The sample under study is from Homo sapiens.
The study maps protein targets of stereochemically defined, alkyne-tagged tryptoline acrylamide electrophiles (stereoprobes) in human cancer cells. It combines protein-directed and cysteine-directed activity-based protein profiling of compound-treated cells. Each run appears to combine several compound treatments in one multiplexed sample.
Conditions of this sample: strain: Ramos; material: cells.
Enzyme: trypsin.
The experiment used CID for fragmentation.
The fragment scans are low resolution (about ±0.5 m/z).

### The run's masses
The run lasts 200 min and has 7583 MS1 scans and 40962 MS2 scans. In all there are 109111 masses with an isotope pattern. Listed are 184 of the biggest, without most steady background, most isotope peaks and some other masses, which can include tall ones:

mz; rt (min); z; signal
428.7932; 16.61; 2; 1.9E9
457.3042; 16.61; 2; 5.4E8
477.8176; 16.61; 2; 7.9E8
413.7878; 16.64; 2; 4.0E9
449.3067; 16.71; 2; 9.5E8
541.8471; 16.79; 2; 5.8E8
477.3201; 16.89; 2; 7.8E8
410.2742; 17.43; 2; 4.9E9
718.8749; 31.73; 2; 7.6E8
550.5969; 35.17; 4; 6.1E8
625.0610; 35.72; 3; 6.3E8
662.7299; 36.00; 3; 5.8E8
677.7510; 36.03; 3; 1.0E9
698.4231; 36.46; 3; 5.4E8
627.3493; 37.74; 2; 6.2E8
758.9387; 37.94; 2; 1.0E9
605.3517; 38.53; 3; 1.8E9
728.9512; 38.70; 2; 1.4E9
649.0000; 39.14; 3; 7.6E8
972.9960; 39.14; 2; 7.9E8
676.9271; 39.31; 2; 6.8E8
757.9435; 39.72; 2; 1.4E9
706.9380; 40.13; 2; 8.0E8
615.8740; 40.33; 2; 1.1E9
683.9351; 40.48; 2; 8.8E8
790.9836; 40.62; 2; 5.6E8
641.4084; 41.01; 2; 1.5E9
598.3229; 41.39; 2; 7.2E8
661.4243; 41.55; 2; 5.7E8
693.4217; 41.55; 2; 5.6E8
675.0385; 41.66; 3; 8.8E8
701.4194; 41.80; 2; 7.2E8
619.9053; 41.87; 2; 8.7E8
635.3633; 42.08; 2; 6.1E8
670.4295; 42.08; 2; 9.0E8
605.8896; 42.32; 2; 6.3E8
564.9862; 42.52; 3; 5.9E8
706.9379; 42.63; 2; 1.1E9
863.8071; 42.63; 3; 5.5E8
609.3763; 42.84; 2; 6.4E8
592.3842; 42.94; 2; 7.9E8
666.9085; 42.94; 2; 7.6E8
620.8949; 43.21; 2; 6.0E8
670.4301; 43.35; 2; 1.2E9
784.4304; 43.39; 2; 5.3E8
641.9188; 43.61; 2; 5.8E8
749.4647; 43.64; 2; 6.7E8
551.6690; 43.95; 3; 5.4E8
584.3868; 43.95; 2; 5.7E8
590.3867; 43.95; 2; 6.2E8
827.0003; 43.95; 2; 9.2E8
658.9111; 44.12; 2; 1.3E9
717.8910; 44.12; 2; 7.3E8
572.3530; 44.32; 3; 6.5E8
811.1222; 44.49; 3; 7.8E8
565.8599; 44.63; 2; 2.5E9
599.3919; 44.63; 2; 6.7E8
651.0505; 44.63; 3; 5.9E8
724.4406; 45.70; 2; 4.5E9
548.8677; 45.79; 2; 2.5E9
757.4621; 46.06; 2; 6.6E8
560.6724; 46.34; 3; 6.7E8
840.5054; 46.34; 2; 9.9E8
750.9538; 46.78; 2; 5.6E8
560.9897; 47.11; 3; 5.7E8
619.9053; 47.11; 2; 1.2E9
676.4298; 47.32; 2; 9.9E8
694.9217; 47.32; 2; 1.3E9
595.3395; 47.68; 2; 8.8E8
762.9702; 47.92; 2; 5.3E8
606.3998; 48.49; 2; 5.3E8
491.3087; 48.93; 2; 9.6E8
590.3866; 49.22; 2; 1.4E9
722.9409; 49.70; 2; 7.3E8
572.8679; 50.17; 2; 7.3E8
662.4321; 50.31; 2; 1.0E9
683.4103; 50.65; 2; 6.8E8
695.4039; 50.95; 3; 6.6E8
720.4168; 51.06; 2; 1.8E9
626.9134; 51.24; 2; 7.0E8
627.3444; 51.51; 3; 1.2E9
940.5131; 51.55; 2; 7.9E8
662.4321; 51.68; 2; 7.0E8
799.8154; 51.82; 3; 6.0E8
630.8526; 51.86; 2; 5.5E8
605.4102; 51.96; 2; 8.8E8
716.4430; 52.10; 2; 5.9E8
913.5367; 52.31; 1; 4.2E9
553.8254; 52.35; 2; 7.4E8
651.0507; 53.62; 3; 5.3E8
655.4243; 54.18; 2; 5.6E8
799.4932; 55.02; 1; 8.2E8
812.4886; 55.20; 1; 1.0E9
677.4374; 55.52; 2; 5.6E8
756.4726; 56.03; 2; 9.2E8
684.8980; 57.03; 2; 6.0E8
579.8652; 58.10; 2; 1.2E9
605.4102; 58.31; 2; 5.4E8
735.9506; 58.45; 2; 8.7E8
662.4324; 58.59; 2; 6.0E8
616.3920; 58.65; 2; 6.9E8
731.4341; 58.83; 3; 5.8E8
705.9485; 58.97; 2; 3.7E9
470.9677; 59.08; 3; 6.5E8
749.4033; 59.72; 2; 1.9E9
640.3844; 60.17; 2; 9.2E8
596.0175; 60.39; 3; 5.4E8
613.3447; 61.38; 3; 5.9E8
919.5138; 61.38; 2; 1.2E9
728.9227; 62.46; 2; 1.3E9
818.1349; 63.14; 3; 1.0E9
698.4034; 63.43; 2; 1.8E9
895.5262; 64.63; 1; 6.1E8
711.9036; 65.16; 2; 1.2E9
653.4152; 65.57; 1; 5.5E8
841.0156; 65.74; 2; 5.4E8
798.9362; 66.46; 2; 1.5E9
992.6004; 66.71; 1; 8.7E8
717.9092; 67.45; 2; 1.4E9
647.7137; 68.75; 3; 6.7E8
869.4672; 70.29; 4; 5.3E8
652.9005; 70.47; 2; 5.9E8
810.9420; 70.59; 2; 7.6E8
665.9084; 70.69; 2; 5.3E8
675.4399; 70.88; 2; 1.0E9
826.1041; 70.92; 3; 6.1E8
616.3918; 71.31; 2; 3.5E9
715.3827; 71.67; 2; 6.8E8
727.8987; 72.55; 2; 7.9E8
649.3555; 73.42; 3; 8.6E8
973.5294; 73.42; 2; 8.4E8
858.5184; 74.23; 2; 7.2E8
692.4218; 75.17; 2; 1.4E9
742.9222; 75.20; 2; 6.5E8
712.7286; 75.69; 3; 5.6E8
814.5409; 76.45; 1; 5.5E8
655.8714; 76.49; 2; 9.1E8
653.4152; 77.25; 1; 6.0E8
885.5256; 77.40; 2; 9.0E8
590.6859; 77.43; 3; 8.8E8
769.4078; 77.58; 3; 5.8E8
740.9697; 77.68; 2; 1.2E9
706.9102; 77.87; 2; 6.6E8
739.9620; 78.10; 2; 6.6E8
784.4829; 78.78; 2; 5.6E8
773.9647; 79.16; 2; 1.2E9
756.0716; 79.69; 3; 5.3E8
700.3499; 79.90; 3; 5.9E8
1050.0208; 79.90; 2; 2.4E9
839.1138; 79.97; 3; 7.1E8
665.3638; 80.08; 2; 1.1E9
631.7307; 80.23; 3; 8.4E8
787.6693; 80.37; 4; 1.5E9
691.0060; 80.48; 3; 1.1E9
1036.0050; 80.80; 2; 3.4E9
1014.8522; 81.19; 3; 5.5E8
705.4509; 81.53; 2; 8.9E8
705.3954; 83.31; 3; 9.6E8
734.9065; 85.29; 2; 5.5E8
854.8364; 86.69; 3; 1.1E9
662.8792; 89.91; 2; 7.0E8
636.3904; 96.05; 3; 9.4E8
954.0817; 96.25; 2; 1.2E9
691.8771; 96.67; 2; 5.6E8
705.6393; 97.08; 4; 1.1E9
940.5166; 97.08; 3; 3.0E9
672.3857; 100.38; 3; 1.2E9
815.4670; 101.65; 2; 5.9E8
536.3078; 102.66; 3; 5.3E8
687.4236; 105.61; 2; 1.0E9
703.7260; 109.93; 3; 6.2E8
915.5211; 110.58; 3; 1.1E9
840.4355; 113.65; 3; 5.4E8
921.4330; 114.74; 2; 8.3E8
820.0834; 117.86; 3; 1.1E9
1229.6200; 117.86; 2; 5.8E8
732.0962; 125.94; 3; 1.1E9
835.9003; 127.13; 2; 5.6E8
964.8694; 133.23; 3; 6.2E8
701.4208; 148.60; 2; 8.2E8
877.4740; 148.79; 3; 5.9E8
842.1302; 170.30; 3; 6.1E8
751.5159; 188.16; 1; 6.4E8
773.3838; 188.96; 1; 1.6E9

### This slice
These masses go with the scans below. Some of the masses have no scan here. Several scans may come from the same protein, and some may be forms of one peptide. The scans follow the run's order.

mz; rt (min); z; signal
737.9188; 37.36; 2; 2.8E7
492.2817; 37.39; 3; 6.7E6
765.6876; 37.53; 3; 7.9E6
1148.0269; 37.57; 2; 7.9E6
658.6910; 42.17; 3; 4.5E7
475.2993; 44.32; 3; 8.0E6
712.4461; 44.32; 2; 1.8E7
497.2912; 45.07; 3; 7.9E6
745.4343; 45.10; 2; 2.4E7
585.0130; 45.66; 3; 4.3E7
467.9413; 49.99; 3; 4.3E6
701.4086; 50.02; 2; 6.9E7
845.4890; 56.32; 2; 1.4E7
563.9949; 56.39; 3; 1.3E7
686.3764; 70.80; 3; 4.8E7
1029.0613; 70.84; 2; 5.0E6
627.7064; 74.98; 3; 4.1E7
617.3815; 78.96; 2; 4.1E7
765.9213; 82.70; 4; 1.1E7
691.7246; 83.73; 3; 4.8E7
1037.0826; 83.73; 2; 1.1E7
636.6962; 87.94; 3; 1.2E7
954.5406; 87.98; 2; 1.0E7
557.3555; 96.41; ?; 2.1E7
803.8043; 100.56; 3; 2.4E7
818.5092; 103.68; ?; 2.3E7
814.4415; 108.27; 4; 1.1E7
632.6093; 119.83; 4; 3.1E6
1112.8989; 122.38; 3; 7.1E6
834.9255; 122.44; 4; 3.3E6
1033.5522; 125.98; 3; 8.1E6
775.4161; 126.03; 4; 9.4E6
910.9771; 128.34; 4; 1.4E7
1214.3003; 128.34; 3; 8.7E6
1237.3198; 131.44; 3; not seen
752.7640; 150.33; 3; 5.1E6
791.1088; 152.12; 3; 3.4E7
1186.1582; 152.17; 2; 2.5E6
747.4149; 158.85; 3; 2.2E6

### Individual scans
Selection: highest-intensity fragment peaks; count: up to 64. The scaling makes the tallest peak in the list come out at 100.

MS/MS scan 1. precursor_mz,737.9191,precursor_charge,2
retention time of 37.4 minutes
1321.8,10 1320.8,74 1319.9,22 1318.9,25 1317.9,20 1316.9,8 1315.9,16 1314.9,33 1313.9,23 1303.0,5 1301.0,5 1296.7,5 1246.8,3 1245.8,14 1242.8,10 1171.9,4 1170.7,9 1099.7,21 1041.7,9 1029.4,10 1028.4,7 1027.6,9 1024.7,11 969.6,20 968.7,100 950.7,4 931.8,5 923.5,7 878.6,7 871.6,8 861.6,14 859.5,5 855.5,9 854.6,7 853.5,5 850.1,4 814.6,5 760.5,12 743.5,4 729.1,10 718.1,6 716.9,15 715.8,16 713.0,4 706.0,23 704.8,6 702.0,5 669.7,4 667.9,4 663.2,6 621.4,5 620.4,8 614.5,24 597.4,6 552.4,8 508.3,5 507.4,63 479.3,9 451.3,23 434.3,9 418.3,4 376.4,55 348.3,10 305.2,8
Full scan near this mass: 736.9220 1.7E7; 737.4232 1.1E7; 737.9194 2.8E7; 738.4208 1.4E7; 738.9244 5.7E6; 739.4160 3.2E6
Peak identities:
| m/z | ion |
|---|---|
| 451.3 | y1 +K[+304.2071] |
| 614.5 | y2 +Y |
| 743.5 | y3 +E |
| 814.6 | y4 +A |
| 871.6 | y5 +G |
| 968.7 | y6 +P |
| 1099.7 | y7 +M |
| 376.4 | b1 +[+304.2071]-A |
| 507.4 | b2 +M |
| 861.6 | b6 |
| 1024.7 | b7 +Y |
| 434.3 | y1-NH3 |
| 597.4 | y2-NH3 |
| 853.5 | y5-H2O |
| 854.6 | y5-NH3 |
| 950.7 | y6-H2O |
| 348.3 | a1 |
| 479.3 | a2 |
| 729.1 | parent-H2O^2 |
| 508.3 | b2 M+1 |
| 969.6 | y6 M+1 |
Proposed peptides:
1. [+304.2071]-AMPGAEYK[+304.2071] | 99%
From: RRP12-like protein (RRP12, Q5JTH9)

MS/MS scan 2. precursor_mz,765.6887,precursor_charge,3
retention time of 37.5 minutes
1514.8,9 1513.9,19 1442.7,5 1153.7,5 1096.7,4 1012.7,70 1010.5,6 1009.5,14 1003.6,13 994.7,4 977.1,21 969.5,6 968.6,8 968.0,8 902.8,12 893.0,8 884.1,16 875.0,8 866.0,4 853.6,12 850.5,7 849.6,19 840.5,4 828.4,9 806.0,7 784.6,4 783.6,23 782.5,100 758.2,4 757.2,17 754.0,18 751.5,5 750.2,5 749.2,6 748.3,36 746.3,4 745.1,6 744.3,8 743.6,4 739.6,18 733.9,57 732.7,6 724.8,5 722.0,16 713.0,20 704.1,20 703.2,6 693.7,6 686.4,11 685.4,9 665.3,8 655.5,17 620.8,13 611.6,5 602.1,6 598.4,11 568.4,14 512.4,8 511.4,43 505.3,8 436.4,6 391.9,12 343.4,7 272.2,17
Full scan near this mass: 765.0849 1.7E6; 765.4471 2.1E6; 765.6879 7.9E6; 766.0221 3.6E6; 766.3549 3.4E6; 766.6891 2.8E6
Peak identities:
| m/z | ion |
|---|---|
| 272.2 | y2 +PR |
| 343.4 | y3 +A |
| 511.4 | y5 +PA |
| 598.4 | y6 +S |
| 685.4 | y7 +S |
| 782.5 | y8 +P |
| 391.9 | y8^2 |
| 853.6 | y9 +A |
| 968.6 | y10 +D |
| 436.4 | b1 +[+304.2071]-M |
| 686.4 | b3 +SY |
| 1009.5 | b5 +YC[+57.0215] |
| 1096.7 | b6 +S |
| 1153.7 | b7 +G |
| 1442.7 | b10 +SSD |
| 722.0 | b10^2 |
| 1513.9 | b11 +A |
| 893.0 | b14^2 +PSS |
| 977.1 | b16^2 +PA |
| 1012.7 | b17^2 +A |
| 655.5 | b9-H2O^2 |
| 713.0 | b10-H2O^2 |
| 748.3 | b11-H2O^2 |
| 840.5 | b13-H2O^2 |
| 884.1 | b14-H2O^2 |
| 968.0 | b16-H2O^2 |
| 1003.6 | b17-H2O^2 |
| 505.3 | b2-H2O or b5^2 |
| 849.6 | b4 or b13^2 |
| 512.4 | y5 M+1 |
| 783.6 | y8 M+1 |
| 969.5 | y10 M+1 |
| 1010.5 | b5 M+1 |
| 1514.8 | b11 M+1 |
Proposed peptides:
1. [+304.2071]-MSYYC[+57.0215]SGSSDAPSSPAAPR | 99%
From: Dedicator of cytokinesis protein 8 (DOCK8, Q8NF50)

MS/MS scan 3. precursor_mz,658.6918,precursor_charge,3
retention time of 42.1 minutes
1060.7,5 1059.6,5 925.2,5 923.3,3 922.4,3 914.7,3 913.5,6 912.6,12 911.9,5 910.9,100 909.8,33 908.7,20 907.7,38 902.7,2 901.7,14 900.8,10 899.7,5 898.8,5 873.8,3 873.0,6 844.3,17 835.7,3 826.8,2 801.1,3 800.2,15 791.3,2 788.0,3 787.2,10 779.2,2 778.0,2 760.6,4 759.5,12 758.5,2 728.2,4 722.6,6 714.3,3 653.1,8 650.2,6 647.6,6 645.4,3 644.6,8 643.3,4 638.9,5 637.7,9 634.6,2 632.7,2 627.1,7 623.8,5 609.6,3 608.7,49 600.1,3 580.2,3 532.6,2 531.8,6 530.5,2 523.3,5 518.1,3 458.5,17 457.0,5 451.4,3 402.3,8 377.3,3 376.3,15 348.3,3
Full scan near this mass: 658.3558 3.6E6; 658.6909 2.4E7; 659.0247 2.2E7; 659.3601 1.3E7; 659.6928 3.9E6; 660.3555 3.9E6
Peak identities:
| m/z | ion |
|---|---|
| 402.3 | y3 +NLR |
| 758.5 | y6 +LNE |
| 912.6 | y8 +PG |
| 1059.6 | y9 +F |
| 800.2 | y14^2 |
| 376.3 | b1 +[+304.2071]-A |
| 644.6 | b4 +PGN |
| 759.5 | b5 +D |
| 458.5 | b6^2 +R |
| 531.8 | b7^2 +F |
| 787.2 | b12^2 |
| 844.3 | b13^2 +N |
| 900.8 | b14^2 +L |
| 348.3 | a1 |
| 608.7 | y10^2 or b9^2 |
| 653.1 | parent-H2O^3 |
| 377.3 | b1 M+1 |
| 760.6 | b5 M+1 |
| 913.5 | y8 M+1 |
Proposed peptides:
1. [+304.2071]-APGNDRFPGLNENLR | 99%
From: Dedicator of cytokinesis protein 8 (DOCK8, Q8NF50)

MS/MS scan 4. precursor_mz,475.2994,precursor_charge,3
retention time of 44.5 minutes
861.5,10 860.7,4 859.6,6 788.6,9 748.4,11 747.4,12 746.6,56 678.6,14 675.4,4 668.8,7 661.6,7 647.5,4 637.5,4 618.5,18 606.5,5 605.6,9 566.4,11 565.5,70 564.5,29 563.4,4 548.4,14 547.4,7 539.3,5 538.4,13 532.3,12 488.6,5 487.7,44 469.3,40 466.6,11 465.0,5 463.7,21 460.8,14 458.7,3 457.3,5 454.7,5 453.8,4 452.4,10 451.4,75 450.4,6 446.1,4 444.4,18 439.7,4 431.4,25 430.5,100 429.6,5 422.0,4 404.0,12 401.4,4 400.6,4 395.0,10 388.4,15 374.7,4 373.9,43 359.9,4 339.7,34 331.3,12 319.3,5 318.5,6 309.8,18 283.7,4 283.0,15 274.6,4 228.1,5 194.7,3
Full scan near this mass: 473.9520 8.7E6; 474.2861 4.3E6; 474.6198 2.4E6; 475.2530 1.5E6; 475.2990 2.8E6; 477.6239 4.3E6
Peak identities:
| m/z | ion |
|---|---|
| 451.4 | y1 +K[+304.2071] |
| 565.5 | y2 +N |
| 678.6 | y3 +L |
| 404.0 | y4^2 +Q |
| 618.5 | b3 +[+304.2071]-ELA |
| 309.8 | b3^2 |
| 746.6 | b4 +Q |
| 373.9 | b4^2 |
| 859.6 | b5 +L |
| 430.5 | b5^2 |
| 487.7 | b6^2 +N |
| 548.4 | y2-NH3 |
| 469.3 | parent-H2O^3 |
| 452.4 | y1 M+1 |
| 566.4 | y2 M+1 |
| 747.4 | b4 M+1 |
| 860.7 | b5 M+1 |
Proposed peptides:
1. [+304.2071]-ELAQLNK[+304.2071] | 95%
From: Ankyrin repeat domain-containing protein 27 (ANKRD27, Q96NW4)

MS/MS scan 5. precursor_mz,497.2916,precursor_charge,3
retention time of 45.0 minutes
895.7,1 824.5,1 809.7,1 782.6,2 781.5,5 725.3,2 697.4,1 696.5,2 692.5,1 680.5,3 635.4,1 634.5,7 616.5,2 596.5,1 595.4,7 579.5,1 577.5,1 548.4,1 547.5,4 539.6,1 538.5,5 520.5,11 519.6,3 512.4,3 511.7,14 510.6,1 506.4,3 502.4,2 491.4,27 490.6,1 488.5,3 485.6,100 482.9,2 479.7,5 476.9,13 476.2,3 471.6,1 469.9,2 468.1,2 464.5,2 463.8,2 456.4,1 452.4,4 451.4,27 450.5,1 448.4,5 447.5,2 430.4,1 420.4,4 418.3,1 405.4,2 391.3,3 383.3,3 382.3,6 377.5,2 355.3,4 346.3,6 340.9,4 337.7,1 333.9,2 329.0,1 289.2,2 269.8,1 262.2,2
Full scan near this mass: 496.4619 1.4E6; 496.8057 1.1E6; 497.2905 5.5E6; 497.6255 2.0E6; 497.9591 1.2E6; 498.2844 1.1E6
Peak identities:
| m/z | ion |
|---|---|
| 451.4 | y1 +K[+304.2071] |
| 538.5 | y2 +S |
| 595.4 | y3 +G |
| 355.3 | y4^2 +N |
| 547.5 | b2 +[+304.2071]-LE |
| 634.5 | b3 +S |
| 781.5 | b4 +F |
| 391.3 | b4^2 |
| 448.4 | b5^2 +N |
| 476.9 | b6^2 +G |
| 616.5 | b3-H2O |
| 382.3 | b4-H2O^2 |
| 511.7 | b7-H2O^2 |
| 520.5 | b7^2 or y2-H2O |
| 491.4 | parent-H2O^3 |
| 452.4 | y1 M+1 |
| 539.6 | y2 M+1 |
| 548.4 | b2 M+1 |
| 596.5 | y3 M+1 |
| 635.4 | b3 M+1 |
| 782.6 | b4 M+1 |
Proposed peptides:
1. [+304.2071]-LESFNGSK[+304.2071] | 99%
From: BRISC and BRCA1-A complex member 1 (BABAM1, Q9NWV8)

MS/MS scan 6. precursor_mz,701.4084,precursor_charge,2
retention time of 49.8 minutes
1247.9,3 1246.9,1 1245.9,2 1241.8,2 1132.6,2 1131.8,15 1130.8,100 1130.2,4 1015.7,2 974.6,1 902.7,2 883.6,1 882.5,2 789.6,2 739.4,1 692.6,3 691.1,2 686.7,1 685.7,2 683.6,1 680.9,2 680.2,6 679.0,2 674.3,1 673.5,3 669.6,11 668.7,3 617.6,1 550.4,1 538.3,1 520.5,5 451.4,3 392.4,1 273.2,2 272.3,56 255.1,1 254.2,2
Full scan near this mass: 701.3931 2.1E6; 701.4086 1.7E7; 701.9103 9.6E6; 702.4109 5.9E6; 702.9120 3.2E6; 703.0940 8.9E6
Peak identities:
| m/z | ion |
|---|---|
| 272.3 | y2 +PR |
| 520.5 | b3 +[+304.2071]-SGA |
| 902.7 | b7 |
| 1130.8 | b9 +LD |
| 692.6 | parent-H2O^2 |
| 1131.8 | b9 M+1 |
Proposed peptides:
1. [+304.2071]-SGAPTALLDPR | 99%
From: Dedicator of cytokinesis protein 8 (DOCK8, Q8NF50)

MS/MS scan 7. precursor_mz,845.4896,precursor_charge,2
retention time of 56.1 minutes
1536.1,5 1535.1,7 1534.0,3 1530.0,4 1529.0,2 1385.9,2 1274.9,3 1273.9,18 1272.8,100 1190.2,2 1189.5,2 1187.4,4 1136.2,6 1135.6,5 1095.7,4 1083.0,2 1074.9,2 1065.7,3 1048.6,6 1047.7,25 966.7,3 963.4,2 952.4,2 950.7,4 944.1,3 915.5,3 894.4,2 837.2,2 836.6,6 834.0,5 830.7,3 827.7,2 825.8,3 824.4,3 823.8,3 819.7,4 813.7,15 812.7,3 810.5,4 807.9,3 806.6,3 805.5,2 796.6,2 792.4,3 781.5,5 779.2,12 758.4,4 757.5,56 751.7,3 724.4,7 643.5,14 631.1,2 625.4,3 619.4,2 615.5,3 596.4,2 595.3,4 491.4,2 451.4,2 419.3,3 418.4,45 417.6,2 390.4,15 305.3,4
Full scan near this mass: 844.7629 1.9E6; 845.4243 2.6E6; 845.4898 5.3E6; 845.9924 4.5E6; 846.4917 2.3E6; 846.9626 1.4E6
Peak identities:
| m/z | ion |
|---|---|
| 724.4 | y7 |
| 950.7 | y9 +PE |
| 1047.7 | y10 +P |
| 1272.8 | y12 +PQ |
| 418.4 | b1 +[+304.2071]-L |
| 643.5 | b3 +PQ |
| 966.7 | b6 +PPE |
| 1065.7 | b7 +V |
| 819.7 | b5-H2O |
| 390.4 | a1 |
| 615.5 | a3 |
| 419.3 | b1 M+1 |
| 1273.9 | y12 M+1 |
Proposed peptides:
1. [+304.2071]-LPQPPEVGPQPAR | 95%
From: RNA-binding protein 33 (RBM33, Q96EV2)

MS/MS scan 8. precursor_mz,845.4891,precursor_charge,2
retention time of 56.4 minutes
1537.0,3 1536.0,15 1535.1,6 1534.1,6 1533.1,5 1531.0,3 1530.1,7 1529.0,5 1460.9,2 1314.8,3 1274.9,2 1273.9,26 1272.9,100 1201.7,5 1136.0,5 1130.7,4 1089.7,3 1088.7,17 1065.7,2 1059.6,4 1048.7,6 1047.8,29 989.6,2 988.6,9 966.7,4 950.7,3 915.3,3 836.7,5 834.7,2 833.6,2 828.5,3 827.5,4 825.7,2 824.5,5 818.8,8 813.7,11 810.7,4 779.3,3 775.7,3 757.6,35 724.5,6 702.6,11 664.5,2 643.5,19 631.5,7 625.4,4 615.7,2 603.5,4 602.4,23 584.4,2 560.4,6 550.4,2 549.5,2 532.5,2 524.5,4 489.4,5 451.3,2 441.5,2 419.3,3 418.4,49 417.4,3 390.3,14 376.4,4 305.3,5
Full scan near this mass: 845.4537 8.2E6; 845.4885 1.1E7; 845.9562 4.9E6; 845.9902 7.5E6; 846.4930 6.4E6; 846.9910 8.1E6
Same precursor as scan 7 and at about the same time. Recurring here: that scan's b1, b3, b6, b7, y7, y9 and y12.
Peak identities:
| m/z | ion |
|---|---|
| 724.5 | y7 |
| 950.7 | y9 +PE |
| 524.5 | y10^2 +P |
| 1272.9 | y12 +PQ |
| 418.4 | b1 +[+304.2071]-L |
| 643.5 | b3 +PQ |
| 966.7 | b6 +PPE |
| 1065.7 | b7 +V |
| 550.4 | y5-H2O |
| 390.3 | a1 |
| 1047.8 | y10 or b7-H2O |
| 419.3 | b1 M+1 |
| 1273.9 | y12 M+1 |
Proposed peptides:
1. [+304.2071]-LPQPPEVGPQPAR | 90%
From: RNA-binding protein 33 (RBM33, Q96EV2)

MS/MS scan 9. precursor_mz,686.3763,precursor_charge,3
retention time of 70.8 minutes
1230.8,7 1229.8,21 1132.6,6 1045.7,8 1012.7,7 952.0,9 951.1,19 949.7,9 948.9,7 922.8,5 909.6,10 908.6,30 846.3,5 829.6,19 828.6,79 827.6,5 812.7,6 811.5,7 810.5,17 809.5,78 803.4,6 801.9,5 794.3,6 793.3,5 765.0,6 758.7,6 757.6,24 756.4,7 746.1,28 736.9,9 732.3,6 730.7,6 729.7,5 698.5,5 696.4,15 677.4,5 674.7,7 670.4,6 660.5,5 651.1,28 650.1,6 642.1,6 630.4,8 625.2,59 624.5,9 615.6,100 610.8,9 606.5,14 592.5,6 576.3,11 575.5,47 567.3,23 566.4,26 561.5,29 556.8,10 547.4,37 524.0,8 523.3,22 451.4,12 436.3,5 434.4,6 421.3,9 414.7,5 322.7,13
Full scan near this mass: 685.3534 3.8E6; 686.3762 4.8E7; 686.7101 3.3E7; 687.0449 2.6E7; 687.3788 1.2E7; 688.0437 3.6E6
Peak identities:
| m/z | ion |
|---|---|
| 436.3 | y4 |
| 567.3 | y5 +M |
| 696.4 | y6 +E |
| 809.5 | y7 +I |
| 908.6 | y8 +V |
| 1045.7 | y9 +H |
| 523.3 | y9^2 |
| 1132.6 | y10 +S |
| 1229.8 | y11 +P |
| 615.6 | y11^2 |
| 651.1 | y12^2 +A |
| 434.4 | b1 +[+304.2071]-E |
| 547.4 | b2 +L |
| 757.6 | b4 +PI |
| 828.6 | b5 +A |
| 1012.7 | b7 +PS |
| 575.5 | b8^2 +H |
| 625.2 | b9^2 +V |
| 746.1 | b11^2 +IE |
| 606.5 | y11-H2O^2 |
| 698.5 | y13-H2O^2 |
| 566.4 | b8-H2O^2 |
| 736.9 | b11-H2O^2 |
| 758.7 | b4 M+1 |
| 810.5 | y7 M+1 |
| 829.6 | b5 M+1 |
| 909.6 | y8 M+1 |
Proposed peptides:
1. [+304.2071]-ELPIAPSHVIEMSSSR | 99%
From: RNA-binding protein 33 (RBM33, Q96EV2)

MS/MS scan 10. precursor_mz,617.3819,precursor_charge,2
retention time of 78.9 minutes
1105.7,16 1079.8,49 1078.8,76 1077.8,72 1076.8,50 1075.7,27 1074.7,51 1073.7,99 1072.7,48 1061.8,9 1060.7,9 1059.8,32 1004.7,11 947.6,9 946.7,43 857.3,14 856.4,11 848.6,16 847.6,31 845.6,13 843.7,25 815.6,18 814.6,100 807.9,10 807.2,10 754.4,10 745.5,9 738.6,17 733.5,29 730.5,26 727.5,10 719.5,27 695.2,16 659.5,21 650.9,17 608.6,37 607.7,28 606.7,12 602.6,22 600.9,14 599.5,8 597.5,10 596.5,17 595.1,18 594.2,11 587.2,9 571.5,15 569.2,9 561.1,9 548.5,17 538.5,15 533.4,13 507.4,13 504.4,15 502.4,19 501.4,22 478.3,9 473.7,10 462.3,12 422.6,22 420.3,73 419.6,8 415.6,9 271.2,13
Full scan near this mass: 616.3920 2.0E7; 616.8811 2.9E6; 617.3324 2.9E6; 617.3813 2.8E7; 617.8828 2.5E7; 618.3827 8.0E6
Peak identities:
| m/z | ion |
|---|---|
| 501.4 | y5 |
| 727.5 | y7 +LL |
| 814.6 | y8 +S |
| 420.3 | b1 +[+304.2071]-D |
| 507.4 | b2 +S |
| 733.5 | b4 +LL |
| 847.6 | b6 +GG |
| 946.7 | b7 +V |
| 1059.8 | b8 +L |
| 271.2 | y2-NH3 |
| 608.6 | parent-H2O^2 |
| 815.6 | y8 M+1 |
| 848.6 | b6 M+1 |
| 947.6 | b7 M+1 |
| 1060.7 | b8 M+1 |
Proposed peptides:
1. [+304.2071]-DSLLGGVLR | 98%
From: Dedicator of cytokinesis protein 8 (DOCK8, Q8NF50)

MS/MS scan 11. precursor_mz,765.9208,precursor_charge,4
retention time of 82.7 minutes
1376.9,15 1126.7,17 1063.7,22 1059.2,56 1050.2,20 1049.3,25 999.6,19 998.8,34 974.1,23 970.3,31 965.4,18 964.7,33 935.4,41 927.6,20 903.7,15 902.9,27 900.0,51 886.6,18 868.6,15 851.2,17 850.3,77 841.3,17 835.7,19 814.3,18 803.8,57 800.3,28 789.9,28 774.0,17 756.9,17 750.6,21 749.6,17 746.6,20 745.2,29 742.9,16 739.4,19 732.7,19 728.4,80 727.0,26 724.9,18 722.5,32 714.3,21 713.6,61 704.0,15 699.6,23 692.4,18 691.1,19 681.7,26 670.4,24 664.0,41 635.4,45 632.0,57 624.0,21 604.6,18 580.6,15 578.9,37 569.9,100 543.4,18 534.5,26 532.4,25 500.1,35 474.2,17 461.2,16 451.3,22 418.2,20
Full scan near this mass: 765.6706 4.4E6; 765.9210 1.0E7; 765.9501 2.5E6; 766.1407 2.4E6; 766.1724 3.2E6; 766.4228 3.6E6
Peak identities:
| m/z | ion |
|---|---|
| 451.3 | y1 +K[+304.2071] |
| 713.6 | y9^2 |
| 850.3 | y12^2 +SSV |
| 900.0 | y13^2 +V |
| 935.4 | y14^2 +A |
| 624.0 | y14^3 |
| 699.6 | y16^3 +VQ |
| 461.2 | b2 +[+304.2071]-GV |
| 722.5 | b4 +FN |
| 835.7 | b5 +I |
| 964.7 | b6 +E |
| 1063.7 | b7 +V |
| 724.9 | b11^2 |
| 886.6 | b14^2 +SVH |
| 789.9 | b19^3 |
| 927.6 | y5-NH3 |
| 580.6 | y2 or a3 |
Proposed peptides:
1. [+304.2071]-GVFNIEVQAVSSVHTQDNHLEK[+304.2071] via the M+1 peak | 95%
From: Dedicator of cytokinesis protein 8 (DOCK8, Q8NF50)

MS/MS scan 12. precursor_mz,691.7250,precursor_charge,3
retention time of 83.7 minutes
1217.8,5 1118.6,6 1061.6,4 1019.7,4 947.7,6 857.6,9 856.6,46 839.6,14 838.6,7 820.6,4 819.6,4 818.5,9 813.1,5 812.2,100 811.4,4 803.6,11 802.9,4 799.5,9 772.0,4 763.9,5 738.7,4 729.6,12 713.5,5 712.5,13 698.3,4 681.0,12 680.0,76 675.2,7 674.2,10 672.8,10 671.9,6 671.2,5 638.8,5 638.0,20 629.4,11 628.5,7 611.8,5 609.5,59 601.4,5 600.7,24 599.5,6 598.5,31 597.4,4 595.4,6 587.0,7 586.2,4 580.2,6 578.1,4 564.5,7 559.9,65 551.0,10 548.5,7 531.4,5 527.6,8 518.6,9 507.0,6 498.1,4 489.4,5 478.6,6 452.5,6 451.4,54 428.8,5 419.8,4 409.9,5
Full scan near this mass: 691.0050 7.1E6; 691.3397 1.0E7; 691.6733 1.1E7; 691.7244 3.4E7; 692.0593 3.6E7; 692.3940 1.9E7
Peak identities:
| m/z | ion |
|---|---|
| 451.4 | y1 +K[+304.2071] |
| 598.5 | y2 +F |
| 712.5 | y3 +N |
| 799.5 | y4 +S |
| 856.6 | y5 +G |
| 428.8 | y5^2 |
| 507.0 | y7^2 +GV |
| 628.5 | y9^2 +EN |
| 489.4 | b2 +[+304.2071]-AL |
| 818.5 | b5 +SLE |
| 947.7 | b6 +E |
| 1061.6 | b7 +N |
| 531.4 | b7^2 |
| 1118.6 | b8 +G |
| 559.9 | b8^2 |
| 1217.8 | b9 +V |
| 609.5 | b9^2 |
| 638.0 | b10^2 +G |
| 812.2 | b13^2 +SNF |
| 838.6 | y5-H2O |
| 839.6 | y5-NH3 |
| 551.0 | b8-H2O^2 |
| 600.7 | b9-H2O^2 |
| 729.6 | b12-H2O^2 |
| 452.5 | y1 M+1 |
| 599.5 | y2 M+1 |
| 713.5 | y3 M+1 |
| 819.6 | b5 M+1 |
| 857.6 | y5 M+1 |
Proposed peptides:
1. [+304.2071]-ALSLEENGVGSNFK[+304.2071] | 99%
From: Dedicator of cytokinesis protein 8 (DOCK8, Q8NF50)

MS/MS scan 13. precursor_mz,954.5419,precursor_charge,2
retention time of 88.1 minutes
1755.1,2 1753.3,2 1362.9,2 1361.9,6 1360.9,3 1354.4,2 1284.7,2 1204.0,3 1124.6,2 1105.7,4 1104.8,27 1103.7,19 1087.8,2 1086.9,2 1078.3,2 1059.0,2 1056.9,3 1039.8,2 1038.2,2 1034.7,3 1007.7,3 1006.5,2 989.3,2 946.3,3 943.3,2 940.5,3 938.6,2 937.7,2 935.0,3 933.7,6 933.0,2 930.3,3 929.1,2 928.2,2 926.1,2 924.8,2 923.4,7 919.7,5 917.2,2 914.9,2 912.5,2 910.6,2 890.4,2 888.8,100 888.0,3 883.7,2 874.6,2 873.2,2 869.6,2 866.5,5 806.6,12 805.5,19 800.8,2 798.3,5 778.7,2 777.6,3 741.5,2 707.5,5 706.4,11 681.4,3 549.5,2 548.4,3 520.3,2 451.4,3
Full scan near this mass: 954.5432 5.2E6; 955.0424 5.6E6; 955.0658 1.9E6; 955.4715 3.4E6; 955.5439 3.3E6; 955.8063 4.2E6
Peak identities:
| m/z | ion |
|---|---|
| 741.5 | y6 |
| 1103.7 | y10 |
| 706.4 | b3 +[+304.2071]-SWQ |
| 805.5 | b4 +V |
| 777.6 | a4 |
| 707.5 | b3 M+1 |
| 806.6 | b4 M+1 |
Proposed peptides:
1. [+304.2071]-SWQVPPPAPEVQIR | 90%
From: BRISC and BRCA1-A complex member 1 (BABAM1, Q9NWV8)

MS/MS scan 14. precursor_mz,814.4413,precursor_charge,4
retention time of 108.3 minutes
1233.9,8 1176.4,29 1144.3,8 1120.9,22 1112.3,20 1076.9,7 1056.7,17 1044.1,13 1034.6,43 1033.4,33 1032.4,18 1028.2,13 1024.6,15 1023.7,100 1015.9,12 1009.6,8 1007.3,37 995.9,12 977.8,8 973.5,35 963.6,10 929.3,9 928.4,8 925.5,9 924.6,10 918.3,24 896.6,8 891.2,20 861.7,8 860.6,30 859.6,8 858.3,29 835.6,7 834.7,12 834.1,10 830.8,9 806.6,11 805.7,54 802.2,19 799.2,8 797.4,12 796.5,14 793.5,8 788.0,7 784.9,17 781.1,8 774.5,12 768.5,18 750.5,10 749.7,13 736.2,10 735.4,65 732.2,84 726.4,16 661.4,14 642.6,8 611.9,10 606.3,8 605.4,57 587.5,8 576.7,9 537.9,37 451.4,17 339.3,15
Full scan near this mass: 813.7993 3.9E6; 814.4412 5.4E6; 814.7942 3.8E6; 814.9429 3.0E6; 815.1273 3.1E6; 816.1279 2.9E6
Peak identities:
| m/z | ion |
|---|---|
| 928.4 | y12^2 |
| 963.6 | y13^2 +A |
| 1007.3 | y14^2 +S |
| 1056.7 | y15^2 +V |
| 1120.9 | y16^2 +Q |
| 661.4 | b3 +[+304.2071]-LEN |
| 896.6 | b13^2 |
| 774.5 | y6 or b4 |
Proposed peptides:
1. [+304.2071]-LENLLQQVSAEDFEK[+304.2071]QNEEARR | 90%
From: Dedicator of cytokinesis protein 8 (DOCK8, Q8NF50)

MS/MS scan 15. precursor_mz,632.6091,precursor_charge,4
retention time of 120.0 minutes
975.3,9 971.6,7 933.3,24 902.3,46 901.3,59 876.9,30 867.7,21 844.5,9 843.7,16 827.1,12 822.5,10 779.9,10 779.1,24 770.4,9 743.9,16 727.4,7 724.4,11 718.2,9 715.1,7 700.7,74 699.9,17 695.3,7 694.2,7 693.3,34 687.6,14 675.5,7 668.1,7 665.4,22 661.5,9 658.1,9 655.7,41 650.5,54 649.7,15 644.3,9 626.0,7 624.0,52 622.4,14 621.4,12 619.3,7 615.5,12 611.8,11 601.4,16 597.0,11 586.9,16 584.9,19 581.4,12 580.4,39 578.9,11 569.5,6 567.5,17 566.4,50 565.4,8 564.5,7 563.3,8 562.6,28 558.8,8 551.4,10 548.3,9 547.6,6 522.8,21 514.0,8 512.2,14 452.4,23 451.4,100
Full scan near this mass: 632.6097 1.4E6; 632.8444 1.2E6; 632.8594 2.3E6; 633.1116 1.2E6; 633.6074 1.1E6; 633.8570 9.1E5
Peak identities:
| m/z | ion |
|---|---|
| 451.4 | y1 +K[+304.2071] |
| 580.4 | y2 +E |
| 727.4 | y3 +F |
| 971.6 | y5 +ED |
| 650.5 | b8^2 |
| 699.9 | b9^2 +V |
| 779.1 | b11^2 +SA |
| 843.7 | b12^2 +E |
| 901.3 | b13^2 +D |
| 563.3 | y2-NH3 |
| 675.5 | a3 |
| 452.4 | y1 M+1 |
| 581.4 | y2 M+1 |
Proposed peptides:
1. [+304.2071]-RLENLLQQVSAEDFEK[+304.2071] | 99%
From: Dedicator of cytokinesis protein 8 (DOCK8, Q8NF50)

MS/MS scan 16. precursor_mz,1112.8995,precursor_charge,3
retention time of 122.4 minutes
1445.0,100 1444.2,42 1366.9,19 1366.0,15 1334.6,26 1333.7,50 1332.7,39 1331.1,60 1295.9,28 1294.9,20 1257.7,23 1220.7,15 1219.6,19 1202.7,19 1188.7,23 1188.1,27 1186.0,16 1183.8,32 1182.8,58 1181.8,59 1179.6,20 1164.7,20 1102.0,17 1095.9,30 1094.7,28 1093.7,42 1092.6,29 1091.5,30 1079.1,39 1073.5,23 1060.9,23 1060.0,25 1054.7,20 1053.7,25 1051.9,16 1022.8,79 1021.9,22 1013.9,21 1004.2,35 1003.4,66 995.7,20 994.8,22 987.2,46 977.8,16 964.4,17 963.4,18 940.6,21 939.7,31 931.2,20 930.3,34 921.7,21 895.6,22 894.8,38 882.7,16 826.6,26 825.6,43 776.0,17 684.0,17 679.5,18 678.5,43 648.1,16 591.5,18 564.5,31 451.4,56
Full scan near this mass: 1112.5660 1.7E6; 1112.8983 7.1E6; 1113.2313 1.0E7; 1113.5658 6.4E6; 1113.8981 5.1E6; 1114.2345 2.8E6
Peak identities:
| m/z | ion |
|---|---|
| 451.4 | y1 +K[+304.2071] |
| 564.5 | y2 +L |
| 678.5 | y3 +N |
| 825.6 | y4 +F |
| 939.7 | y5 +N |
| 1053.7 | y6 +N |
| 1181.8 | y8 +AG |
| 591.5 | y8^2 |
| 1294.9 | y9 +I |
| 648.1 | y9^2 |
| 1366.0 | y10 +A |
| 1060.0 | y17^2 |
| 1188.1 | y21^2 |
| 963.4 | b9 |
| 1091.5 | b11 +GA |
| 1219.6 | b13 +GA |
| 1332.7 | b14 +I |
| 894.8 | b18^2 |
| 930.3 | b19^2 +A |
| 921.7 | y5-H2O |
| 1093.7 | y7-NH3 |
| 1164.7 | y8-NH3 |
| 1073.5 | b11-H2O |
| 1003.4 | y16^2 or b10-NH3 |
| 679.5 | y3 M+1 |
| 826.6 | y4 M+1 |
| 940.6 | y5 M+1 |
| 1054.7 | y6 M+1 |
| 1094.7 | y7-NH3 M+1 |
| 1220.7 | b13 M+1 |
Proposed peptides:
1. TSGSDEEQEGAGAINQNVALAIAGNNFNLK[+304.2071] | 99%
From: Dedicator of cytokinesis protein 8 (DOCK8, Q8NF50)

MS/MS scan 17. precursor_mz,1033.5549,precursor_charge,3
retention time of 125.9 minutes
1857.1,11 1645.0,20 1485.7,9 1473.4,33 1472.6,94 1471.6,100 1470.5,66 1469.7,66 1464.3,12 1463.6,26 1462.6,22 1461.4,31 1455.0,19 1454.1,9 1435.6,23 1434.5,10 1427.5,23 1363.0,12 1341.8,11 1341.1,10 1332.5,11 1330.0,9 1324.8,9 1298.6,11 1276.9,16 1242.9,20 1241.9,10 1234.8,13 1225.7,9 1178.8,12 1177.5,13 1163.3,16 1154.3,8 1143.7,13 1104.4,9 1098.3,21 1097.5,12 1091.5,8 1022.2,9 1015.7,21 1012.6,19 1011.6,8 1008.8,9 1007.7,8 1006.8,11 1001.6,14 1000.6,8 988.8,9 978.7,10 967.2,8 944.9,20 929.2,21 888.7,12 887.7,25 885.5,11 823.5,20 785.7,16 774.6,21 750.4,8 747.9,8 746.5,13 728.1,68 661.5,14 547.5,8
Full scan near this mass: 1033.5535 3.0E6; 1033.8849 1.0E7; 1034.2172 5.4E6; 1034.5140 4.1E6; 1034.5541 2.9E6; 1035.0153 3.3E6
Against scan 14, this peptide measures about 156.09 Da lighter. Recurring here: scan 14's b3. Shifted by that mass, divided by the ion's charge: scan 14's y13^2 to 885.5 (y12^2 here), y14^2 to 929.2 (y13^2 here), y15^2 to 978.7 (y14^2 here).
Peak identities:
| m/z | ion |
|---|---|
| 746.5 | y6 |
| 1178.8 | y7 +K[+304.2071] |
| 1455.0 | y9 +FE |
| 728.1 | y9^2 |
| 785.7 | y10^2 +D |
| 885.5 | y12^2 +AE |
| 1857.1 | y13 +S |
| 929.2 | y13^2 |
| 978.7 | y14^2 +V |
| 1163.3 | y17^2 +LQQ |
| 1276.9 | y19^2 +NL |
| 547.5 | b2 +[+304.2071]-LE |
| 661.5 | b3 +N |
| 774.6 | b4 +L |
| 887.7 | b5 +L |
| 1015.7 | b6 +Q |
| 1143.7 | b7 +Q |
| 1242.9 | b8 +V |
| 1330.0 | b9 +S |
| 1645.0 | b12 +AED |
| 1177.5 | b15^2 +FEK[+304.2071] |
| 1298.6 | b17^2 +QN |
| 1363.0 | b18^2 +E |
| 1427.5 | b19^2 +E |
| 1154.3 | y17-H2O^2 |
| 1454.1 | b20-H2O^2 |
| 888.7 | b5 M+1 |
Proposed peptides:
1. [+304.2071]-LENLLQQVSAEDFEK[+304.2071]QNEEAR | 99%
From: Dedicator of cytokinesis protein 8 (DOCK8, Q8NF50)

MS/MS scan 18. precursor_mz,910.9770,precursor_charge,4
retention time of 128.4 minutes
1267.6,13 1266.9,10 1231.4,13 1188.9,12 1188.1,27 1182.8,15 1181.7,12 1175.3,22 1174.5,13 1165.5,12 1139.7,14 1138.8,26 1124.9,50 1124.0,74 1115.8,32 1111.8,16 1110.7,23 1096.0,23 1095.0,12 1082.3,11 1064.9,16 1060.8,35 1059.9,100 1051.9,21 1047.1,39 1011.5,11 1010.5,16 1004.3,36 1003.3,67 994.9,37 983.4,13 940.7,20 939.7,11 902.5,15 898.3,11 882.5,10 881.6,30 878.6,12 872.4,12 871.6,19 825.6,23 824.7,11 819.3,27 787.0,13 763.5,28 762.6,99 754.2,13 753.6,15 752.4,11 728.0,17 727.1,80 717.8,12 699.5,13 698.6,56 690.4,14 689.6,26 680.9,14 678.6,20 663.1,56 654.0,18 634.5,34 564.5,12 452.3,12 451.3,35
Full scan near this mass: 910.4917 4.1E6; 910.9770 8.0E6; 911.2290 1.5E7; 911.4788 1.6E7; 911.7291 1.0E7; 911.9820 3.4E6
Relative to scan 16, the neutral mass is about 304.20 Da heavier. Recurring here: scan 16's y1, y2, y3, y4, y5, y8, y17^2 and y21^2. Moved by the same mass, divided by the ion's charge: that scan's b9 to 1267.6, b19^2 to 1082.3.
Peak identities:
| m/z | ion |
|---|---|
| 451.3 | y1 +K[+304.2071] |
| 564.5 | y2 +L |
| 678.6 | y3 +N |
| 825.6 | y4 +F |
| 939.7 | y5 +N |
| 1110.7 | y7 +GN |
| 1181.7 | y8 +A |
| 1003.3 | y16^2 |
| 1059.9 | y17^2 +I |
| 1124.0 | y19^2 +GA |
| 1188.1 | y21^2 +GA |
| 752.4 | b5 |
| 881.6 | b6 +E |
| 1010.5 | b7 +E |
| 1267.6 | b9 +QE |
| 1082.3 | b19^2 |
| 1174.5 | b21^2 +LA |
| 1138.8 | b20^2 or b8 |
| 452.3 | y1 M+1 |
| 882.5 | b6 M+1 |
| 1011.5 | b7 M+1 |
| 1111.8 | y7 M+1 |
Proposed peptides:
1. [+304.2071]-TSGSDEEQEGAGAINQNVALAIAGNNFNLK[+304.2071] | 99%
From: Dedicator of cytokinesis protein 8 (DOCK8, Q8NF50)

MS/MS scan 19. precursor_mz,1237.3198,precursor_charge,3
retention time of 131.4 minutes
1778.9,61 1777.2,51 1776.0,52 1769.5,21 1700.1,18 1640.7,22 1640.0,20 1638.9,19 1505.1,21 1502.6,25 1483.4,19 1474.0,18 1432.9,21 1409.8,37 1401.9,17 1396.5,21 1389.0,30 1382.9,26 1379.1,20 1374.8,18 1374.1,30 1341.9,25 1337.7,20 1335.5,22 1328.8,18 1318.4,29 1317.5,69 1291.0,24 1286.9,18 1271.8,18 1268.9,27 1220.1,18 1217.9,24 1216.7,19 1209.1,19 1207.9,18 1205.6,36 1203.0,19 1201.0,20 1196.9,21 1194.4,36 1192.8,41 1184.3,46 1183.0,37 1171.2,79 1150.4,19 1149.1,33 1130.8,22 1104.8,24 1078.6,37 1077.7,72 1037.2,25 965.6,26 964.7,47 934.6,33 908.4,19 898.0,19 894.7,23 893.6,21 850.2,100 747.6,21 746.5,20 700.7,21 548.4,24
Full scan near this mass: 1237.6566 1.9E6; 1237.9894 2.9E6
Peak identities:
| m/z | ion |
|---|---|
| 548.4 | y2 +PK[+304.2071] |
| 934.6 | y5 +PEC[+57.0215] |
| 1130.8 | y7 +PV |
| 1286.9 | y8 +R |
| 700.7 | y9^2 +I |
| 850.2 | y12^2 +AVE |
| 1317.5 | y20^2 |
| 1374.1 | y21^2 +L |
| 746.5 | b4 |
| 893.6 | b5 +F |
| 964.7 | b6 +A |
| 1077.7 | b7 +L |
| 1337.7 | b9 +YP |
| 1638.9 | b12 +SVD |
| 1291.0 | b20^2 |
| 1389.0 | b22^2 +PV |
| 1382.9 | y9-NH3 |
| 1474.0 | y23-H2O^2 |
| 965.6 | b6 M+1 |
| 1078.6 | b7 M+1 |
| 1640.0 | b12 M+1 |
Proposed peptides:
1. [+304.2071]-QAELFALYPSVDEEDAVEIRPVPEC[+57.0215]PK[+304.2071] | 90%
From: Dedicator of cytokinesis protein 8 (DOCK8, Q8NF50)

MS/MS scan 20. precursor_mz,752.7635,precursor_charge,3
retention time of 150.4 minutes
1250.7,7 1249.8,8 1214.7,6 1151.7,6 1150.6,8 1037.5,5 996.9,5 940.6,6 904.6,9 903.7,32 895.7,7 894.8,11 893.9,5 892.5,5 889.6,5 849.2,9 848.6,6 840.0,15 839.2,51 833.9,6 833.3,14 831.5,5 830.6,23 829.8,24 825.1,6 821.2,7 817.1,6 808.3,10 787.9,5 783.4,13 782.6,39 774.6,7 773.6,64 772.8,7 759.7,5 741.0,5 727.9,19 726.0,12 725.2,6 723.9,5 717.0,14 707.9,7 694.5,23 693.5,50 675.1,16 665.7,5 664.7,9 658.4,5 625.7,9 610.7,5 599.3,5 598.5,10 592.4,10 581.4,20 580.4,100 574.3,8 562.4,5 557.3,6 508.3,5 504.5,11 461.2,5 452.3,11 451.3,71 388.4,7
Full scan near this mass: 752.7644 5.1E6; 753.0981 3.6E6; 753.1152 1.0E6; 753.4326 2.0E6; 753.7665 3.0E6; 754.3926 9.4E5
Peak identities:
| m/z | ion |
|---|---|
| 451.3 | y1 +K[+304.2071] |
| 580.4 | y2 +E |
| 693.5 | y3 +L |
| 504.5 | y6^2 +NSL |
| 725.2 | y10^2 |
| 833.3 | y12^2 +TD |
| 889.6 | y13^2 +I |
| 592.4 | b5 |
| 808.3 | b7 +TD |
| 1037.5 | b9 +TQ |
| 1150.6 | b10 +L |
| 1249.8 | b11 +V |
| 625.7 | b11^2 |
| 726.0 | b13^2 +NS |
| 839.2 | b15^2 +LL |
| 903.7 | b16^2 +E |
| 562.4 | y2-H2O |
| 461.2 | b4-H2O |
| 574.3 | b5-H2O |
| 773.6 | b14-H2O^2 or y11-H2O^2 |
| 782.6 | y11^2 or b14^2 |
| 452.3 | y1 M+1 |
| 581.4 | y2 M+1 |
| 694.5 | y3 M+1 |
| 1151.7 | b10 M+1 |
| 1250.7 | b11 M+1 |
Proposed peptides:
1. TYLTITDTQLVNSLLEK[+304.2071] | 99%
From: RRP12-like protein (RRP12, Q5JTH9)

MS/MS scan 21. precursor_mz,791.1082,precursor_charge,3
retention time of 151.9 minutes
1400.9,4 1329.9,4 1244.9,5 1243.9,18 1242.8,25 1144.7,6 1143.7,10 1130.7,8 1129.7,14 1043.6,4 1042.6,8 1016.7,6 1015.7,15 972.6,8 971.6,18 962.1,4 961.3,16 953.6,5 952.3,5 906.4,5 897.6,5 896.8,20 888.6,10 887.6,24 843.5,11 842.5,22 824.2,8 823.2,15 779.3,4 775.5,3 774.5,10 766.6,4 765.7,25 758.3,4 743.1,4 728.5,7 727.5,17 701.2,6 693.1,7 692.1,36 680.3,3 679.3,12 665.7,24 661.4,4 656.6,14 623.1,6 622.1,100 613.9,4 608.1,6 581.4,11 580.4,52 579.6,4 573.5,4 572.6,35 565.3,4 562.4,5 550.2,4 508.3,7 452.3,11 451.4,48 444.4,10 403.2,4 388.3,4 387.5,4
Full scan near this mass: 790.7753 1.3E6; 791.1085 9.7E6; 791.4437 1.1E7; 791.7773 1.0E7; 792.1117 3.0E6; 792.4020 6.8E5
Compared with scan 15, the neutral mass is about 156.10 Da lighter. Shared peaks include that scan's y1, y2, y3 and y5. Moved by the same mass, divided by the ion's charge: that scan's b8^2 to 572.6 (b7^2 here), b9^2 to 622.1 (b8^2 here), b11^2 to 701.2 (b10^2 here), b12^2 to 765.7 (b11^2 here), b13^2 to 823.2 (b12^2 here).
Peak identities:
| m/z | ion |
|---|---|
| 451.4 | y1 +K[+304.2071] |
| 580.4 | y2 +E |
| 727.5 | y3 +F |
| 842.5 | y4 +D |
| 971.6 | y5 +E |
| 1042.6 | y6 +A |
| 1129.7 | y7 +S |
| 565.3 | y7^2 |
| 679.3 | y9^2 +QV |
| 743.1 | y10^2 +Q |
| 661.4 | b3 +[+304.2071]-LEN |
| 774.5 | b4 +L |
| 887.6 | b5 +L |
| 444.4 | b5^2 |
| 1015.7 | b6 +Q |
| 1143.7 | b7 +Q |
| 572.6 | b7^2 |
| 1242.8 | b8 +V |
| 622.1 | b8^2 |
| 1329.9 | b9 +S |
| 665.7 | b9^2 |
| 1400.9 | b10 +A |
| 701.2 | b10^2 |
| 765.7 | b11^2 +E |
| 823.2 | b12^2 +D |
| 896.8 | b13^2 +F |
| 961.3 | b14^2 +E |
| 562.4 | y2-H2O |
| 953.6 | y5-H2O |
| 656.6 | b9-H2O^2 |
| 692.1 | b10-H2O^2 |
| 452.3 | y1 M+1 |
| 581.4 | y2 M+1 |
| 728.5 | y3 M+1 |
| 775.5 | b4 M+1 |
| 843.5 | y4 M+1 |
| 888.6 | b5 M+1 |
| 972.6 | y5 M+1 |
| 1016.7 | b6 M+1 |
| 1043.6 | y6 M+1 |
| 1130.7 | y7 M+1 |
| 1144.7 | b7 M+1 |
| 1243.9 | b8 M+1 |
Proposed peptides:
1. [+304.2071]-LENLLQQVSAEDFEK[+304.2071] | 99%
From: Dedicator of cytokinesis protein 8 (DOCK8, Q8NF50)

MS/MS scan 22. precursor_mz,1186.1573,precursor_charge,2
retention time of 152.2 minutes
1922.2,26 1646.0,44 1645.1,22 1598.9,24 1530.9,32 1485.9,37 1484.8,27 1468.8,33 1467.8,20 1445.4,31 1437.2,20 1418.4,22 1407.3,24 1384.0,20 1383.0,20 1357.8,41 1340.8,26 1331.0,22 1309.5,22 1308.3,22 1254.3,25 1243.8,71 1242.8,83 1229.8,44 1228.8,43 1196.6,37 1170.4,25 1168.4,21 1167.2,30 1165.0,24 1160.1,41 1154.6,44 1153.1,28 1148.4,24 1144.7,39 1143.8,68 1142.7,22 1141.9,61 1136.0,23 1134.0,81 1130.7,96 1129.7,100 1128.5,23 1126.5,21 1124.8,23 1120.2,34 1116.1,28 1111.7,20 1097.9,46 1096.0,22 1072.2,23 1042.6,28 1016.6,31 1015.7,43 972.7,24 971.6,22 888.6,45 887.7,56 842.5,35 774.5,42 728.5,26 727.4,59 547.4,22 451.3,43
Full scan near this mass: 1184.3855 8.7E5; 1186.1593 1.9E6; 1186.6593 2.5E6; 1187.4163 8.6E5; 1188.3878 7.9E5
Same neutral mass as scan 21, at another charge and at about the same time. Shared peaks include scan 21's b7, b8, y1, y3, y4, y5, y6 and y7.
Peak identities:
| m/z | ion |
|---|---|
| 451.3 | y1 +K[+304.2071] |
| 727.4 | y3 +FE |
| 842.5 | y4 +D |
| 971.6 | y5 +E |
| 1042.6 | y6 +A |
| 1129.7 | y7 +S |
| 1228.8 | y8 +V |
| 1484.8 | y10 +QQ |
| 547.4 | b2 +[+304.2071]-LE |
| 774.5 | b4 +NL |
| 887.7 | b5 +L |
| 1015.7 | b6 +Q |
| 1143.8 | b7 +Q |
| 1242.8 | b8 +V |
| 1645.1 | b12 |
| 1111.7 | y7-H2O |
| 1467.8 | y10-NH3 |
| 728.5 | y3 M+1 |
| 1016.6 | b6 M+1 |
| 1144.7 | b7 M+1 |
| 1243.8 | b8 M+1 |
Proposed peptides:
1. [+304.2071]-LENLLQQVSAEDFEK[+304.2071] | 99%
From: Dedicator of cytokinesis protein 8 (DOCK8, Q8NF50)

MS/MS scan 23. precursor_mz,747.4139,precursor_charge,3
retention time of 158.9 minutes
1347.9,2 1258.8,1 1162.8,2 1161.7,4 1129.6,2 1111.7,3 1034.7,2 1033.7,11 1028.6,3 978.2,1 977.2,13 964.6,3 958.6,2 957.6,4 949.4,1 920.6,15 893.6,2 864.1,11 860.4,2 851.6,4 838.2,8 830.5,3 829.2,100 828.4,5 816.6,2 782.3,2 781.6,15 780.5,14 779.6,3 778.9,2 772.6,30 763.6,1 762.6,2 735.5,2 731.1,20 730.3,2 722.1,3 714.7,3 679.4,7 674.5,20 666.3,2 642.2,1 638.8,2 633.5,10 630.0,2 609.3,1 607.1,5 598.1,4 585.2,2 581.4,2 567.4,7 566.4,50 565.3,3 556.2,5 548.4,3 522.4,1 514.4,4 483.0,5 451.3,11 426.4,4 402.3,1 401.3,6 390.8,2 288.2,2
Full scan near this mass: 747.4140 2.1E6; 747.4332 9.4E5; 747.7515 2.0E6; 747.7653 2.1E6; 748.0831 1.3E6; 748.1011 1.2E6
Peak identities:
| m/z | ion |
|---|---|
| 401.3 | y3 +LLR |
| 514.4 | y4 +L |
| 714.7 | y6 +EA |
| 957.6 | y8 +QD |
| 1028.6 | y9 +A |
| 1129.6 | y10 +T |
| 565.3 | y10^2 |
| 638.8 | y11^2 +F |
| 731.1 | y13^2 +AL |
| 780.5 | b5 |
| 851.6 | b6 +A |
| 964.6 | b7 +L |
| 1111.7 | b8 +F |
| 607.1 | b9^2 +T |
| 864.1 | b14^2 |
| 920.6 | b15^2 +L |
| 977.2 | b16^2 +L |
| 1033.7 | b17^2 +L |
| 722.1 | y13-H2O^2 |
| 598.1 | b9-H2O^2 |
| 566.4 | a3 |
| 633.5 | b10-H2O^2 or b4-H2O |
| 402.3 | y3 M+1 |
| 958.6 | y8 M+1 |
Proposed peptides:
1. [+304.2071]-AAFGEALFTAQDEALLLR | 99%
From: AP-5 complex subunit beta-1 (AP5B1, Q2VPB7)

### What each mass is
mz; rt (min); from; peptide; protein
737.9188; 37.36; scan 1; [+304.2071]-AMPGAEYK[+304.2071]; RRP12
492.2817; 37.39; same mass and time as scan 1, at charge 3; [+304.2071]-AMPGAEYK[+304.2071]; RRP12
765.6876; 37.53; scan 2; [+304.2071]-MSYYC[+57.0215]SGSSDAPSSPAAPR; DOCK8
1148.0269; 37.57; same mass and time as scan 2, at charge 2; [+304.2071]-MSYYC[+57.0215]SGSSDAPSSPAAPR; DOCK8
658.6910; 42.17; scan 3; [+304.2071]-APGNDRFPGLNENLR; DOCK8
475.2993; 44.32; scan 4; [+304.2071]-ELAQLNK[+304.2071]; ANKRD27
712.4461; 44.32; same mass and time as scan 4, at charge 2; [+304.2071]-ELAQLNK[+304.2071]; ANKRD27
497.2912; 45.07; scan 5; [+304.2071]-LESFNGSK[+304.2071]; BABAM1
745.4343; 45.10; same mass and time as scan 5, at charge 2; [+304.2071]-LESFNGSK[+304.2071]; BABAM1
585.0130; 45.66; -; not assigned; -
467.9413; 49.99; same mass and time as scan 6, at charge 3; [+304.2071]-SGAPTALLDPR; DOCK8
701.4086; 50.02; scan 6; [+304.2071]-SGAPTALLDPR; DOCK8
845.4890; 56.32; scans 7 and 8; [+304.2071]-LPQPPEVGPQPAR; RBM33
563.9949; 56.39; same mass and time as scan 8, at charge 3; [+304.2071]-LPQPPEVGPQPAR; RBM33
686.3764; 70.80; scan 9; [+304.2071]-ELPIAPSHVIEMSSSR; RBM33
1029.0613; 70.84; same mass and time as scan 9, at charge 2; [+304.2071]-ELPIAPSHVIEMSSSR; RBM33
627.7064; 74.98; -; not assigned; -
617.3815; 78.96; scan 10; [+304.2071]-DSLLGGVLR; DOCK8
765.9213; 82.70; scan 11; [+304.2071]-GVFNIEVQAVSSVHTQDNHLEK[+304.2071] via the M+1 peak; DOCK8
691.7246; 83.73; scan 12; [+304.2071]-ALSLEENGVGSNFK[+304.2071]; DOCK8
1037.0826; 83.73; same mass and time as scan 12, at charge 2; [+304.2071]-ALSLEENGVGSNFK[+304.2071]; DOCK8
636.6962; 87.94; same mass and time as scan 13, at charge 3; [+304.2071]-SWQVPPPAPEVQIR; BABAM1
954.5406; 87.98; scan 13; [+304.2071]-SWQVPPPAPEVQIR; BABAM1
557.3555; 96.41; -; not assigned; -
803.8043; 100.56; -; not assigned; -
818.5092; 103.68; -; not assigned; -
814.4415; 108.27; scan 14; [+304.2071]-LENLLQQVSAEDFEK[+304.2071]QNEEARR; DOCK8
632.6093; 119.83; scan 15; [+304.2071]-RLENLLQQVSAEDFEK[+304.2071]; DOCK8
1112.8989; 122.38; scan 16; TSGSDEEQEGAGAINQNVALAIAGNNFNLK[+304.2071]; DOCK8
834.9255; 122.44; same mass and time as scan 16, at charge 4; TSGSDEEQEGAGAINQNVALAIAGNNFNLK[+304.2071]; DOCK8
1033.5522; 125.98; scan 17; [+304.2071]-LENLLQQVSAEDFEK[+304.2071]QNEEAR; DOCK8
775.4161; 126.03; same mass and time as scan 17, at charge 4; [+304.2071]-LENLLQQVSAEDFEK[+304.2071]QNEEAR; DOCK8
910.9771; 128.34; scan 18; [+304.2071]-TSGSDEEQEGAGAINQNVALAIAGNNFNLK[+304.2071]; DOCK8
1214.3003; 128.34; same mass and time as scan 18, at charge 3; [+304.2071]-TSGSDEEQEGAGAINQNVALAIAGNNFNLK[+304.2071]; DOCK8
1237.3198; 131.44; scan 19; [+304.2071]-QAELFALYPSVDEEDAVEIRPVPEC[+57.0215]PK[+304.2071]; DOCK8
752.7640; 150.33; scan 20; TYLTITDTQLVNSLLEK[+304.2071]; RRP12
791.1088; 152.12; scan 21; [+304.2071]-LENLLQQVSAEDFEK[+304.2071]; DOCK8
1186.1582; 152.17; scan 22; [+304.2071]-LENLLQQVSAEDFEK[+304.2071]; DOCK8
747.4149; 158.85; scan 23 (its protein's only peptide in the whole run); [+304.2071]-AAFGEALFTAQDEALLLR; AP5B1 (rests on one peptide)

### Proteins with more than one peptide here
- Scans 1 and 20: 2 peptides of RRP12-like protein (RRP12, Q5JTH9). These scans cover residues 719-735 and 1227-1234 of its 1297 residues.
- Scans 2, 3, 6, 10, 11, 12, 14, 15, 16, 17, 18, 19, 21 and 22: 12 peptides of Dedicator of cytokinesis protein 8 (DOCK8, Q8NF50). These scans cover residues 209-231, 235-261, 449-462, 720-741, 868-878, 935-953, 1242-1271, 1383-1397 and 1455-1463 of its 2099 residues.
- Scans 5 and 13: 2 peptides of BRISC and BRCA1-A complex member 1 (BABAM1, Q9NWV8). These scans cover residues 72-85 and 110-117 of its 329 residues.
- Scans 7, 8 and 9: 2 peptides of RNA-binding protein 33 (RBM33, Q96EV2). These scans cover residues 710-725 and 1010-1022 of its 1170 residues.